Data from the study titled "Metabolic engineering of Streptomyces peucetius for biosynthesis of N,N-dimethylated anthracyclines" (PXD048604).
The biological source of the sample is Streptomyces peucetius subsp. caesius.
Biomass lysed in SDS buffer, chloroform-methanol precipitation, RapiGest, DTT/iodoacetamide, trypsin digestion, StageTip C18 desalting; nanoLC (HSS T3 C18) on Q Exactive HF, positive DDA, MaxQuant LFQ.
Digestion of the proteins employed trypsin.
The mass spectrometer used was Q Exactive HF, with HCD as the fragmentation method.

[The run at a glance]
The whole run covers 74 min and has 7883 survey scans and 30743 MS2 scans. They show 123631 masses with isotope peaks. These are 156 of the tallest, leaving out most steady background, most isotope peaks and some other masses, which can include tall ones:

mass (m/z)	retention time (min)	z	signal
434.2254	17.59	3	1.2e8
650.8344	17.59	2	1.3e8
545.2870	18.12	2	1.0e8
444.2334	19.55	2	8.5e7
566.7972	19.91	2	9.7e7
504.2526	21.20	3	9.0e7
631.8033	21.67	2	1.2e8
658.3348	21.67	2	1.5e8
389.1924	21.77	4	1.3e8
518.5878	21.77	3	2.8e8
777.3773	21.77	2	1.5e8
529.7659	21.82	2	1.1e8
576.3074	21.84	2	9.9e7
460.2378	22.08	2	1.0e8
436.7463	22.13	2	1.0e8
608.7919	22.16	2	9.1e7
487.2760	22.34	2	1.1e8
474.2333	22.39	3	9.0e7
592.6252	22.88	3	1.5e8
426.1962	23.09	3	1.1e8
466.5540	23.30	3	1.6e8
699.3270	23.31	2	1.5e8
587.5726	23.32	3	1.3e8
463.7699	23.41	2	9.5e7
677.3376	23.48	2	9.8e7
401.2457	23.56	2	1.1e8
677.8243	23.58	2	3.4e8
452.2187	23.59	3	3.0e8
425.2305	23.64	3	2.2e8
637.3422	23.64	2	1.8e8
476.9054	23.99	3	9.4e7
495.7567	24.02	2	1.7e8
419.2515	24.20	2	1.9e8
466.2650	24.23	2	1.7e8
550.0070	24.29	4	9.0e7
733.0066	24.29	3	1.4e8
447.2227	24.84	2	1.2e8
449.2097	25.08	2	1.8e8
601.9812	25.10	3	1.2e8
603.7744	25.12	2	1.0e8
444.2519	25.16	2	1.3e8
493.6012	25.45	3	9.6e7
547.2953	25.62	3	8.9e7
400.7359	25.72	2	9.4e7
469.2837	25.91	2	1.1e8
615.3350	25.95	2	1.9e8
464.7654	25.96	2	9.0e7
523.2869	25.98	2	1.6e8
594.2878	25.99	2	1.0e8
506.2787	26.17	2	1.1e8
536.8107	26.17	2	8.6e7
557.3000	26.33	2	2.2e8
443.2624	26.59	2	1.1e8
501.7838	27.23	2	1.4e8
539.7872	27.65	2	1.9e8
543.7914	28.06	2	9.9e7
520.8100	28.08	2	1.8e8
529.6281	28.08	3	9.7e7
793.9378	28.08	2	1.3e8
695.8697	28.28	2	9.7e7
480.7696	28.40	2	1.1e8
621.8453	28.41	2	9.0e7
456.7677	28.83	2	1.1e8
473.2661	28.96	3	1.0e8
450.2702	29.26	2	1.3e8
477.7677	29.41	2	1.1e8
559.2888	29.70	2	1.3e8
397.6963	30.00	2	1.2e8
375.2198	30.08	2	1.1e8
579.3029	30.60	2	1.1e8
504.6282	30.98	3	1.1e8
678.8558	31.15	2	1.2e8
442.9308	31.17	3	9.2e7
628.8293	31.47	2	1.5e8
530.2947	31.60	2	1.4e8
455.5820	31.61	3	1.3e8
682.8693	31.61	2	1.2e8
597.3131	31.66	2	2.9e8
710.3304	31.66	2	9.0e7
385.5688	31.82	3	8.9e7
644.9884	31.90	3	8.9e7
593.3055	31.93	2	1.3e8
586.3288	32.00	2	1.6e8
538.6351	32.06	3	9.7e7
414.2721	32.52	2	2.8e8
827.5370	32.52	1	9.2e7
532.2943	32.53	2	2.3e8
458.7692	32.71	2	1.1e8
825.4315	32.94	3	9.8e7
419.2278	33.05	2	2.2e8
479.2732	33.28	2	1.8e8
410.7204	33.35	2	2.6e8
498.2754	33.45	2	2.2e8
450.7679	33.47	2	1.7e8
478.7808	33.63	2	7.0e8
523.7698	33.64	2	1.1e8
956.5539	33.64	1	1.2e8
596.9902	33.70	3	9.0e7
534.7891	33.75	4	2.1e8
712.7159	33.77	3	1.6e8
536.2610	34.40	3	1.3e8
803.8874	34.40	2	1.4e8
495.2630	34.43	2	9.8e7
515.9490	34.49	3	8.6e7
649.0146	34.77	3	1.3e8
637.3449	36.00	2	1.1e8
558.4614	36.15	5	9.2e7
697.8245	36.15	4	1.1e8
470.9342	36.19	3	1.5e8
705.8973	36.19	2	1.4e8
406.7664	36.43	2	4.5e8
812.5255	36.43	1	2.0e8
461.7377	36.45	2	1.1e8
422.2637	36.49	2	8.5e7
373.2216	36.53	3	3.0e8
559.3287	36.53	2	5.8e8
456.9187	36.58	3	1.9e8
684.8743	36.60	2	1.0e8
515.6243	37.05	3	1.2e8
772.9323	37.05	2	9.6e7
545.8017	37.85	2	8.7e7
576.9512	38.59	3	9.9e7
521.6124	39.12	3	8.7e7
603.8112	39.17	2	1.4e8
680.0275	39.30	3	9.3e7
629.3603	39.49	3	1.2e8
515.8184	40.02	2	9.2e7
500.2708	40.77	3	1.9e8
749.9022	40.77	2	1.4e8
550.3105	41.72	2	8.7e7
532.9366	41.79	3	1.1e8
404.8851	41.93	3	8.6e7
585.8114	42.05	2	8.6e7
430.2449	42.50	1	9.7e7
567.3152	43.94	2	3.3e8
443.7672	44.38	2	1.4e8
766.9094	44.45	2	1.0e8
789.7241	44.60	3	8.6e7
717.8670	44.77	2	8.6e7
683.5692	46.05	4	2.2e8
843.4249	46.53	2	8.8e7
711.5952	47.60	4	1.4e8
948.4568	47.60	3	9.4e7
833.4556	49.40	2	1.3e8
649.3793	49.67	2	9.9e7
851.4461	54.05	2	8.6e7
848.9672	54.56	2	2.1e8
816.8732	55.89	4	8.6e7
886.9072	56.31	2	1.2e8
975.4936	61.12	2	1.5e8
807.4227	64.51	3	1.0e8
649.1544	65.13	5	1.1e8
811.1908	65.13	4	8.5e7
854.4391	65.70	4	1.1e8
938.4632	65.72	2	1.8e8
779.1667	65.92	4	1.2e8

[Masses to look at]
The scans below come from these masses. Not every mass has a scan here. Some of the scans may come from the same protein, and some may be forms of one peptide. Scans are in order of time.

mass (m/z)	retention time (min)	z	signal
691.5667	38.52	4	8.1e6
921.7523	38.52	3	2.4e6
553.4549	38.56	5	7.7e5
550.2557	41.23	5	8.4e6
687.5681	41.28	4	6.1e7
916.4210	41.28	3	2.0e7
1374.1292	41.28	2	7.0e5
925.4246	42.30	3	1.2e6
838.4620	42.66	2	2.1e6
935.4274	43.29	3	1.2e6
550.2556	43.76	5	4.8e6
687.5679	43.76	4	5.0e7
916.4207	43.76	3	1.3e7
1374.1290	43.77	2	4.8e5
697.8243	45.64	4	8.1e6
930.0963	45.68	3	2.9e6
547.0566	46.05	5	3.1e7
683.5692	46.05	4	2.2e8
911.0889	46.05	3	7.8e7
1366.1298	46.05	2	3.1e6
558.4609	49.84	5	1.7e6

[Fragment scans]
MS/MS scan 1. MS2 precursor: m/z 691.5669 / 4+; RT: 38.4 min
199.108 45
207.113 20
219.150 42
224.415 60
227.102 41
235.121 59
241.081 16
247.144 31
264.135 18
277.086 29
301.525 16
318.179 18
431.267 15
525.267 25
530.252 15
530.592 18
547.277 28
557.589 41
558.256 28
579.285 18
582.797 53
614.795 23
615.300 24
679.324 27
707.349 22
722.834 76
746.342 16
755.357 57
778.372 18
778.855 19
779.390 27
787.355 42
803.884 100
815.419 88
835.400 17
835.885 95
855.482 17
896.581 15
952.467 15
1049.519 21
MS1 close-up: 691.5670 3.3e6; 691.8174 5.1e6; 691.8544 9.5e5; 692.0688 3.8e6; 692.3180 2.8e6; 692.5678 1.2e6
Interpreted peaks:
| m/z | ion |
|---|---|
| 219.150 | a2 |
| 247.144 | b2 |
| 318.179 | b3 |
| 431.267 | b4 |
| 547.277 | y10-CH4SO++ |
| 557.589 | y15+++ |
| 579.285 | y10++ |
| 582.797 | y11-CH4SO++ |
| 614.795 | y11++ |
| 615.300 | y11++ isotope |
| 679.324 | y12++ |
| 707.349 | b6 |
| 722.834 | y13++ |
| 755.357 | y14-CH4SO++ |
| 778.372 | b7 |
| 778.855 | y14-NH3++ |
| 779.390 | y6-H2O |
| 787.355 | y14++ |
| 803.884 | y15-CH4SO++ |
| 835.400 | b8 |
| 835.885 | y15++ |
Putative IDs: {"FVALM(+15.99)EAGEEPESEAAM(+15.99)AAAEEHRR": "99%"}

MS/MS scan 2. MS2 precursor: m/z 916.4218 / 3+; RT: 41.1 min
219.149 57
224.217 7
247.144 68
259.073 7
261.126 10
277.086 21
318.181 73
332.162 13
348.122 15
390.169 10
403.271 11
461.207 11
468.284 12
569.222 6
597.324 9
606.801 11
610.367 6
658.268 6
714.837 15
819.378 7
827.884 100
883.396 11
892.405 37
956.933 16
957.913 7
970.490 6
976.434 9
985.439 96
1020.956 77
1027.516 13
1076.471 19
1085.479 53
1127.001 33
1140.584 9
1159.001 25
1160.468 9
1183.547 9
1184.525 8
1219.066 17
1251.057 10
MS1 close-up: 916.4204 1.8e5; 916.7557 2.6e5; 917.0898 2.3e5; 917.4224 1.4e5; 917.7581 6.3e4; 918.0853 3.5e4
Against scan 1, the neutral mass is about 15.99 Da lighter. Shared peaks include scan 1's b2 and b3. Shifted by that mass, divided by the ion's charge: scan 1's y11++ to 606.801, y13++ to 714.837, y15++ to 827.884.
Interpreted peaks:
| m/z | ion |
|---|---|
| 219.149 | a2 |
| 247.144 | b2 |
| 259.073 | internal-M(+15.99)E-H2O |
| 261.126 | internal-LM(+15.99) |
| 277.086 | internal-M(+15.99)E |
| 318.181 | b3 |
| 332.162 | internal-ALM(+15.99) |
| 348.122 | internal-M(+15.99)EA |
| 390.169 | internal-LM(+15.99)E |
| 461.207 | internal-ALM(+15.99)E |
| 468.284 | y3 |
| 597.324 | y4 |
| 606.801 | y11++ |
| 714.837 | y13++ |
| 819.378 | y15-NH3++ |
| 827.884 | y15++ |
| 883.396 | y16-H2O++ |
| 892.405 | y16++ |
| 956.933 | y17++ |
| 976.434 | y18-H2O++ |
| 985.439 | y18++ |
| 1020.956 | y19++ |
| 1076.471 | y20-H2O++ |
| 1085.479 | y20++ |
| 1127.001 | y21-CH4SO++ |
| 1159.001 | y21++ |
| 1219.066 | y23-CH4SO++ |
| 1251.057 | y23++ |
Putative IDs: {"FVALM(+15.99)EAGEEPESEAAMAAAEEHRR": "99%"}

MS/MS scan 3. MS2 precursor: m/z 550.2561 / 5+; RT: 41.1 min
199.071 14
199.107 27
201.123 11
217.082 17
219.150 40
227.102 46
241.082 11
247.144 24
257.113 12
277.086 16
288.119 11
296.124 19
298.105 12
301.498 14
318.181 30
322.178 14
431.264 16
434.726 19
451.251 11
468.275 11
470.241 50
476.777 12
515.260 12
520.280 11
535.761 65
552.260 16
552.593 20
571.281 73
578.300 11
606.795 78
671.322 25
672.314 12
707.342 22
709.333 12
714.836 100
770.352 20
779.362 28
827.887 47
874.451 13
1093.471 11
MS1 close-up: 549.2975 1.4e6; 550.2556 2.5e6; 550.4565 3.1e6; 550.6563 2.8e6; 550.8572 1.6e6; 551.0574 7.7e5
Same neutral mass as scan 2, in a different charge state and at about the same time. Recurring here: scan 2's b2, b3, y3, y11++, y13++ and y15++.
Interpreted peaks:
| m/z | ion |
|---|---|
| 199.071 | internal-ES-H2O |
| 199.107 | internal-EP-CO |
| 217.082 | internal-ES |
| 219.150 | a2 |
| 227.102 | internal-EP |
| 247.144 | b2 |
| 277.086 | internal-M(+15.99)E |
| 288.119 | internal-SEA |
| 318.181 | b3 |
| 431.264 | b4 |
| 434.726 | y7++ |
| 451.251 | y3-NH3 |
| 468.275 | y3 |
| 470.241 | y8++ |
| 535.761 | y9++ |
| 552.260 | y15+++ |
| 552.593 | y15+++ isotope |
| 571.281 | y10++ |
| 578.300 | b5 |
| 606.795 | y11++ |
| 671.322 | y12++ |
| 707.342 | b6 |
| 709.333 | y5-NH3 |
| 714.836 | y13++ |
| 770.352 | y14-H2O++ |
| 779.362 | y14++ |
| 827.887 | y15++ |
| 1093.471 | b10 |
Putative IDs: {"FVALM(+15.99)EAGEEPESEAAMAAAEEHRR": "99%"}

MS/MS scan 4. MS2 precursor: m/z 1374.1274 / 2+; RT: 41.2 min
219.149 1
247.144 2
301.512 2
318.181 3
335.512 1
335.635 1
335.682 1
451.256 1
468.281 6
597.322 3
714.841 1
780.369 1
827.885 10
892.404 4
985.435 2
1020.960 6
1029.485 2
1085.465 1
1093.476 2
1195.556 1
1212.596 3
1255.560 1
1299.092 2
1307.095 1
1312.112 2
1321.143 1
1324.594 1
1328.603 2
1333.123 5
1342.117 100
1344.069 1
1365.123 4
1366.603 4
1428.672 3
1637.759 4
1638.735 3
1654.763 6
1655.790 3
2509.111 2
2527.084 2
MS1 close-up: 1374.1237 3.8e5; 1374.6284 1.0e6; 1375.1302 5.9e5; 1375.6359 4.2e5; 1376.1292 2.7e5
Same neutral mass as scan 2, in a different charge state and at about the same time. The peaks in common include that scan's y3, y4, y13++, y15++, y16++, y18++, y19++ and y20++.
Interpreted peaks:
| m/z | ion |
|---|---|
| 219.149 | a2 |
| 247.144 | b2 |
| 318.181 | b3 |
| 451.256 | y3-NH3 |
| 468.281 | y3 |
| 597.322 | y4 |
| 714.841 | y13++ |
| 780.369 | y6-NH3 |
| 827.885 | y15++ |
| 892.404 | y16++ |
| 985.435 | y18++ |
| 1020.960 | y19++ |
| 1029.485 | b10-CH4SO |
| 1085.465 | y20++ |
| 1093.476 | b10 |
| 1195.556 | y11-NH3 |
| 1212.596 | y11 |
| 1324.594 | y12-NH3 |
| 1365.123 | parent-H2O++ |
| 1428.672 | y13 |
| 1637.759 | y15-NH3 |
| 1654.763 | y15 |
Putative IDs: {"FVALM(+15.99)EAGEEPESEAAMAAAEEHRR": "90%"}

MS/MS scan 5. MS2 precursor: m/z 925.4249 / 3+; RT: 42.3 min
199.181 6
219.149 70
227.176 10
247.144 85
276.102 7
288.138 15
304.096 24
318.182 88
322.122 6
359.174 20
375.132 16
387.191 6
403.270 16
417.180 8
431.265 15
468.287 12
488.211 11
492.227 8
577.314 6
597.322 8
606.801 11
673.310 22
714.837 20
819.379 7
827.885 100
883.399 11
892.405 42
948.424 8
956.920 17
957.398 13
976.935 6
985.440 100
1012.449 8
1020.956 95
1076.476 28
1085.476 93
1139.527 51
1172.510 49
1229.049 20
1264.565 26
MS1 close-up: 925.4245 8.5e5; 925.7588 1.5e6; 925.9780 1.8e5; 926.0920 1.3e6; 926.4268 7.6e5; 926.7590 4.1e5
Interpreted peaks: none
Putative IDs: not identified

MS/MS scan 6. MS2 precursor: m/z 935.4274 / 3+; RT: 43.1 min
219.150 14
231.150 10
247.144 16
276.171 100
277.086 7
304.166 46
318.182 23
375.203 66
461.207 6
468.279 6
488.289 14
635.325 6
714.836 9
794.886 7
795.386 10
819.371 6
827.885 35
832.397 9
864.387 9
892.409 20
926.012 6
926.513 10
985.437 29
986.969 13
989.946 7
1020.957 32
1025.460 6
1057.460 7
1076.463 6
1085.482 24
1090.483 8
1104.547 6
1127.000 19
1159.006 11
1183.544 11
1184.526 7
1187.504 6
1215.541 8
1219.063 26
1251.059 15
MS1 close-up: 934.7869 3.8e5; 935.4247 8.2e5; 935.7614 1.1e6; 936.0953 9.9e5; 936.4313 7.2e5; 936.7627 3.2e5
Interpreted peaks:
| m/z | ion |
|---|---|
| 276.171 | a2 |
| 277.086 | internal-M(+15.99)E |
| 304.166 | b2 |
| 375.203 | b3 |
| 461.207 | internal-ALM(+15.99)E |
| 468.279 | y3 |
| 488.289 | b4 |
| 635.325 | b5 |
| 714.836 | y13++ |
| 819.371 | y15-NH3++ |
| 827.885 | y15++ |
| 985.437 | y18++ |
| 1020.957 | y19++ |
| 1076.463 | y20-H2O++ |
| 1085.482 | y20++ |
| 1127.000 | y21-CH4SO++ |
| 1159.006 | y21++ |
| 1183.544 | y22-CH4SO++ |
| 1215.541 | y22++ |
| 1219.063 | y23-CH4SO++ |
| 1251.059 | y23++ |
Putative IDs: {"(+57.02)-FVALM(+15.99)EAGEEPESEAAMAAAEEHRR": "40%"}

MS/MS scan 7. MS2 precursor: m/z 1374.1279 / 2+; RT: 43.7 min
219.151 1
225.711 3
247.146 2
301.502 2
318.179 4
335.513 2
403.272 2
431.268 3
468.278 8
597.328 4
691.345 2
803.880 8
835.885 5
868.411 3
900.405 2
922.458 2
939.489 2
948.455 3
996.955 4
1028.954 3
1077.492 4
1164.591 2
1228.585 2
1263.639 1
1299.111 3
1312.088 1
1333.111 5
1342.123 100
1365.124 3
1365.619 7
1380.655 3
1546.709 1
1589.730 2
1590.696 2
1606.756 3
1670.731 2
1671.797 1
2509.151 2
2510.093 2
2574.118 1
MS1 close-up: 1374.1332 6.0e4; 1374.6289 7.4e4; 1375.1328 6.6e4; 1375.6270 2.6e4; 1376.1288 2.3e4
The same precursor as scan 4, but 2 min later. A modification may sit on another residue here, which would move the fragments between the two sites. The peaks in common include scan 4's b2, b3, y3 and y4.
Interpreted peaks:
| m/z | ion |
|---|---|
| 219.151 | a2 |
| 247.146 | b2 |
| 318.179 | b3 |
| 403.272 | a4 |
| 431.268 | b4 |
| 468.278 | y3 |
| 597.328 | y4 |
| 691.345 | b6 |
| 803.880 | y15-CH4SO++ |
| 835.885 | y15++ |
| 900.405 | y16++ |
| 922.458 | y8-NH3 |
| 939.489 | y8 |
| 948.455 | b9 |
| 996.955 | y19-CH4SO++ |
| 1028.954 | y19++ |
| 1077.492 | b10 |
| 1164.591 | y11-CH4SO |
| 1228.585 | y11 |
| 1342.123 | parent-CH4SO++ |
| 1365.124 | parent-H2O++ |
| 1365.619 | parent-NH3++ |
| 1380.655 | y13-CH4SO |
| 1590.696 | b15 |
| 1606.756 | y15-CH4SO |
| 1670.731 | y15 |
Putative IDs: {"FVALMEAGEEPESEAAM(+15.99)AAAEEHRR": "90%"}

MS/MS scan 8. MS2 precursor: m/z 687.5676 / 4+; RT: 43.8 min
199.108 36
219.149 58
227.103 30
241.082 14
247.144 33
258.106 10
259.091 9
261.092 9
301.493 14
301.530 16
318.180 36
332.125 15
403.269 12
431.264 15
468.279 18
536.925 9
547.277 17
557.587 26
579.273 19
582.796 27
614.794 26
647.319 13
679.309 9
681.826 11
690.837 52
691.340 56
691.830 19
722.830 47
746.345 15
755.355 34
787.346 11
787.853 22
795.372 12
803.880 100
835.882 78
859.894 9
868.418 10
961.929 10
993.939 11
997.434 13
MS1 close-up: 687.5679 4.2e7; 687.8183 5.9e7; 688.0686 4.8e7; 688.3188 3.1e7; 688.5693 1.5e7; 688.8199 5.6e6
Same neutral mass as scan 7, at another charge and at about the same time. Shared peaks include scan 7's b2, b3, b4, b6, y3 and y15++.
Interpreted peaks:
| m/z | ion |
|---|---|
| 199.108 | internal-EP-CO |
| 219.149 | a2 |
| 227.103 | internal-EP |
| 241.082 | internal-EE-H2O |
| 247.144 | b2 |
| 258.106 | internal-EAG |
| 259.091 | internal-EE |
| 318.180 | b3 |
| 332.125 | internal-MEA |
| 403.269 | a4 |
| 431.264 | b4 |
| 468.279 | y3 |
| 547.277 | y10-CH4SO++ |
| 557.587 | y15+++ |
| 579.273 | y10++ |
| 582.796 | y11-CH4SO++ |
| 614.794 | y11++ |
| 647.319 | y12-CH4SO++ |
| 679.309 | y12++ |
| 691.340 | b6 |
| 722.830 | y13++ |
| 755.355 | y14-CH4SO++ |
| 787.346 | y14++ |
| 803.880 | y15-CH4SO++ |
| 835.882 | y15++ |
Putative IDs: {"FVALMEAGEEPESEAAM(+15.99)AAAEEHRR": "90%"}

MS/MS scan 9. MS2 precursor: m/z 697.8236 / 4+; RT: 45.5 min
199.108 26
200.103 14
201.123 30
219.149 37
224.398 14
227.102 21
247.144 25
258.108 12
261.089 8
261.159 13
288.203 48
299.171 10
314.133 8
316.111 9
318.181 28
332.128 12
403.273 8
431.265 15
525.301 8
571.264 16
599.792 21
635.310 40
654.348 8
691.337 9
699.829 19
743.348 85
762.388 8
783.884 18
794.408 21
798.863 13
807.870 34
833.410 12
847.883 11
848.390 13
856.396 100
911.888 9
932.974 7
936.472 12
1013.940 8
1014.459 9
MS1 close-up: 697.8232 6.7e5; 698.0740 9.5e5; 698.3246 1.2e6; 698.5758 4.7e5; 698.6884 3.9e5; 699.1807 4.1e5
Relative to scan 1, this peptide measures about 25.03 Da heavier. The peaks in common include that scan's b2, b3 and b4.
Interpreted peaks:
| m/z | ion |
|---|---|
| 199.108 | internal-EP-CO |
| 219.149 | a2 |
| 227.102 | internal-EP |
| 247.144 | b2 |
| 258.108 | internal-EAG |
| 261.089 | internal-ME |
| 314.133 | internal-PES |
| 316.111 | internal-GEE |
| 318.181 | b3 |
| 332.128 | internal-MEA |
| 403.273 | a4 |
| 431.265 | b4 |
| 525.301 | y3 |
| 571.264 | y15+++ |
| 599.792 | y10++ |
| 635.310 | y11++ |
| 654.348 | y4 |
| 699.829 | y12++ |
| 743.348 | y13++ |
| 762.388 | b7 |
| 798.863 | y14-H2O++ |
| 807.870 | y14++ |
| 847.883 | y15-NH3++ |
| 848.390 | y15-NH3++ isotope |
| 856.396 | y15++ |
| 1013.940 | y18++ |
Putative IDs: {"FVALMEAGEEPESEAAMAAAEEH(+57.02)RR": "65%"}

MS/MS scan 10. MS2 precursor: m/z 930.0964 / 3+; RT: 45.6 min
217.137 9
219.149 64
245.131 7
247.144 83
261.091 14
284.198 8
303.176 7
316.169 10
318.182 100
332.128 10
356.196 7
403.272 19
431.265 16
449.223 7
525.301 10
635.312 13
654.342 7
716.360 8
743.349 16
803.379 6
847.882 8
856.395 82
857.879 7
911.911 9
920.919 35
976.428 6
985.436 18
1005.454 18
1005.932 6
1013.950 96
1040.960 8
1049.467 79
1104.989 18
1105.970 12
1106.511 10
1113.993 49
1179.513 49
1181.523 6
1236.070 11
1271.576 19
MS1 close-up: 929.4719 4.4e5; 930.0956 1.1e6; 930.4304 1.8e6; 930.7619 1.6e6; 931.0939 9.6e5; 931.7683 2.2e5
Against scan 1, the neutral mass is about 25.03 Da heavier. The peaks in common include scan 1's b2, b3 and b4.
Interpreted peaks:
| m/z | ion |
|---|---|
| 217.137 | internal-LM-CO |
| 219.149 | a2 |
| 245.131 | internal-LM |
| 247.144 | b2 |
| 261.091 | internal-ME |
| 284.198 | internal-VAL |
| 316.169 | internal-ALM |
| 318.182 | b3 |
| 332.128 | internal-MEA |
| 403.272 | a4 |
| 431.265 | b4 |
| 525.301 | y3 |
| 635.312 | y11++ |
| 654.342 | y4 |
| 743.349 | y13++ |
| 847.882 | y15-NH3++ |
| 856.395 | y15++ |
| 911.911 | y16-H2O++ |
| 920.919 | y16++ |
| 976.428 | y17-H2O++ |
| 985.436 | y17++ |
| 1013.950 | y18++ |
| 1040.960 | y19-NH3++ |
| 1049.467 | y19++ |
| 1104.989 | y20-H2O++ |
| 1113.993 | y20++ |
| 1179.513 | y21++ |
| 1271.576 | y23++ |
Putative IDs: {"FVALMEAGEEPESEAAMAAAEEH(+57.02)RR": "65%"}

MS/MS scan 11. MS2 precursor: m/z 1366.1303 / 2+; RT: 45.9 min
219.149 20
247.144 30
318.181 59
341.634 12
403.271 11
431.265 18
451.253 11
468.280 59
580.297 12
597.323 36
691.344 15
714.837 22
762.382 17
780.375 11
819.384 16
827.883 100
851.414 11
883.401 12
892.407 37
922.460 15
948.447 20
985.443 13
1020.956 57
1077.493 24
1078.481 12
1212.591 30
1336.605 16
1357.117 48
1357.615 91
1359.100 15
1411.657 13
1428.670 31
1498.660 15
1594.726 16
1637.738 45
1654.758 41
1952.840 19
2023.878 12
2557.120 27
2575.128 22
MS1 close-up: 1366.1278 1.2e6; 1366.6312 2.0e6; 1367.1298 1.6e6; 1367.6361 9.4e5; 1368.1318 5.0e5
Against scan 4, this peptide measures about 15.99 Da lighter. The peaks in common include that scan's y11, y13, y13++, y15, y15++, y16++, y18++ and y19++. Moved by the same mass: scan 4's b10 to 1077.493.
Interpreted peaks:
| m/z | ion |
|---|---|
| 219.149 | a2 |
| 247.144 | b2 |
| 318.181 | b3 |
| 403.271 | a4 |
| 431.265 | b4 |
| 451.253 | y3-NH3 |
| 468.280 | y3 |
| 580.297 | y4-NH3 |
| 597.323 | y4 |
| 691.344 | b6 |
| 714.837 | y13++ |
| 762.382 | b7 |
| 780.375 | y6-NH3 |
| 827.883 | y15++ |
| 851.414 | y7-NH3 |
| 883.401 | y16-H2O++ |
| 892.407 | y16++ |
| 948.447 | b9 |
| 985.443 | y18++ |
| 1020.956 | y19++ |
| 1077.493 | b10 |
| 1212.591 | y11 |
| 1357.117 | parent-H2O++ |
| 1357.615 | parent-NH3++ |
| 1428.670 | y13 |
| 1637.738 | y15-NH3 |
| 1654.758 | y15 |
| 1952.840 | y18-NH3 |
| 2023.878 | y19-NH3 |
| 2557.120 | b24 |
Putative IDs: {"FVALMEAGEEPESEAAMAAAEEHRR": "99%"}

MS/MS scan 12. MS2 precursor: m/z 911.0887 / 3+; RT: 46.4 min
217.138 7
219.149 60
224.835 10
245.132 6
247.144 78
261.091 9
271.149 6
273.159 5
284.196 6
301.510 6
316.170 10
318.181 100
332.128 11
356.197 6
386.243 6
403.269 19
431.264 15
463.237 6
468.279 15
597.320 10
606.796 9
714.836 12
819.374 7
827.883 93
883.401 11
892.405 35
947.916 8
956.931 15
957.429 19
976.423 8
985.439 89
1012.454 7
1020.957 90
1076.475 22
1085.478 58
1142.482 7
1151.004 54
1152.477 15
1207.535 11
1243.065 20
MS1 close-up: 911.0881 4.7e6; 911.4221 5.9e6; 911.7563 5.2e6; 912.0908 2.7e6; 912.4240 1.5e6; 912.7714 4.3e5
Same neutral mass as scan 11, at another charge and at about the same time. Shared peaks include that scan's b4, y3, y4, y13++, y15++, y16++, y18++ and y19++.
Interpreted peaks:
| m/z | ion |
|---|---|
| 217.138 | internal-LM-CO |
| 219.149 | a2 |
| 245.132 | internal-LM |
| 247.144 | b2 |
| 261.091 | internal-ME |
| 284.196 | internal-VAL |
| 316.170 | internal-ALM |
| 318.181 | b3 |
| 332.128 | internal-MEA |
| 403.269 | a4 |
| 431.264 | b4 |
| 468.279 | y3 |
| 597.320 | y4 |
| 606.796 | y11++ |
| 714.836 | y13++ |
| 819.374 | y15-NH3++ |
| 827.883 | y15++ |
| 883.401 | y16-H2O++ |
| 892.405 | y16++ |
| 947.916 | y17-H2O++ |
| 956.931 | y17++ |
| 957.429 | y17++ isotope |
| 976.423 | y18-H2O++ |
| 985.439 | y18++ |
| 1020.957 | y19++ |
| 1076.475 | y20-H2O++ |
| 1085.478 | y20++ |
| 1142.482 | y21-NH3++ |
| 1151.004 | y21++ |
| 1207.535 | y22++ |
| 1243.065 | y23++ |
Putative IDs: {"FVALMEAGEEPESEAAMAAAEEHRR": "99%"}

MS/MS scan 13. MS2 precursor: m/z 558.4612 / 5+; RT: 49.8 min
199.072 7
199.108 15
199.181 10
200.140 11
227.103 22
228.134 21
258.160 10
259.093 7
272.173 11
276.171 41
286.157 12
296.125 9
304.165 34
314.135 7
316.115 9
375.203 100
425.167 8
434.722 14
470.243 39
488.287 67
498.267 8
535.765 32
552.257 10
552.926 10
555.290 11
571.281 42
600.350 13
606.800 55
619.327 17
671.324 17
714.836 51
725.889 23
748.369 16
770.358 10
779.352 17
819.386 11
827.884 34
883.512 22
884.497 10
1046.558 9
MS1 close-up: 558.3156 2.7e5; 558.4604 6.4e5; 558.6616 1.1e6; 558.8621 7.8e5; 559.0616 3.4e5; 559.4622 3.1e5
Compared with scan 11, the neutral mass is about 57.02 Da heavier. Recurring here: scan 11's y13++ and y15++. Moved by the same mass: that scan's b2 to 304.165, b3 to 375.203, b4 to 488.287, b6 to 748.369.
Interpreted peaks:
| m/z | ion |
|---|---|
| 199.108 | internal-EP-CO |
| 227.103 | internal-EP |
| 259.093 | internal-EE |
| 276.171 | a2 |
| 286.157 | b2-H2O |
| 296.125 | internal-PES-H2O |
| 304.165 | b2 |
| 314.135 | internal-PES |
| 316.115 | internal-GEE |
| 375.203 | b3 |
| 434.722 | y7++ |
| 470.243 | y8++ |
| 488.287 | b4 |
| 535.765 | y9++ |
| 552.257 | y15+++ |
| 571.281 | y10++ |
| 606.800 | y11++ |
| 619.327 | b5 |
| 671.324 | y12++ |
| 714.836 | y13++ |
| 748.369 | b6 |
| 770.358 | y14-H2O++ |
| 779.352 | y14++ |
| 827.884 | y15++ |
Putative IDs: {"(+57.02)-FVALMEAGEEPESEAAMAAAEEHRR": "75%"}

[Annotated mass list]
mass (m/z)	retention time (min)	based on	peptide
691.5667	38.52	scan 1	FVALM(+15.99)EAGEEPESEAAM(+15.99)AAAEEHRR
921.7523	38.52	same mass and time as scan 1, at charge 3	FVALM(+15.99)EAGEEPESEAAM(+15.99)AAAEEHRR
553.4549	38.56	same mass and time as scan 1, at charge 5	FVALM(+15.99)EAGEEPESEAAM(+15.99)AAAEEHRR
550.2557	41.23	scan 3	FVALM(+15.99)EAGEEPESEAAMAAAEEHRR
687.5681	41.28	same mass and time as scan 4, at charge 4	FVALM(+15.99)EAGEEPESEAAMAAAEEHRR
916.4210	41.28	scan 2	FVALM(+15.99)EAGEEPESEAAMAAAEEHRR
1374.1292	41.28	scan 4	FVALM(+15.99)EAGEEPESEAAMAAAEEHRR
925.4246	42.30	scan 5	unassigned
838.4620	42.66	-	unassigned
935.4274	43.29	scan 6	(+57.02)-FVALM(+15.99)EAGEEPESEAAMAAAEEHRR (only a guess)
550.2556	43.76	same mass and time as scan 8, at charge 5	FVALMEAGEEPESEAAM(+15.99)AAAEEHRR
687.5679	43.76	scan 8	FVALMEAGEEPESEAAM(+15.99)AAAEEHRR
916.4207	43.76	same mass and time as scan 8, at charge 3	FVALMEAGEEPESEAAM(+15.99)AAAEEHRR
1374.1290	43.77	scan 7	FVALMEAGEEPESEAAM(+15.99)AAAEEHRR
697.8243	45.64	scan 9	FVALMEAGEEPESEAAMAAAEEH(+57.02)RR (uncertain)
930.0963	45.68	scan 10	FVALMEAGEEPESEAAMAAAEEH(+57.02)RR (uncertain)
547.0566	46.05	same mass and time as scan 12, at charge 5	FVALMEAGEEPESEAAMAAAEEHRR
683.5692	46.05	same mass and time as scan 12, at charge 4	FVALMEAGEEPESEAAMAAAEEHRR
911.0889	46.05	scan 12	FVALMEAGEEPESEAAMAAAEEHRR
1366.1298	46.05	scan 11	FVALMEAGEEPESEAAMAAAEEHRR
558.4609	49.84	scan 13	(+57.02)-FVALMEAGEEPESEAAMAAAEEHRR (uncertain)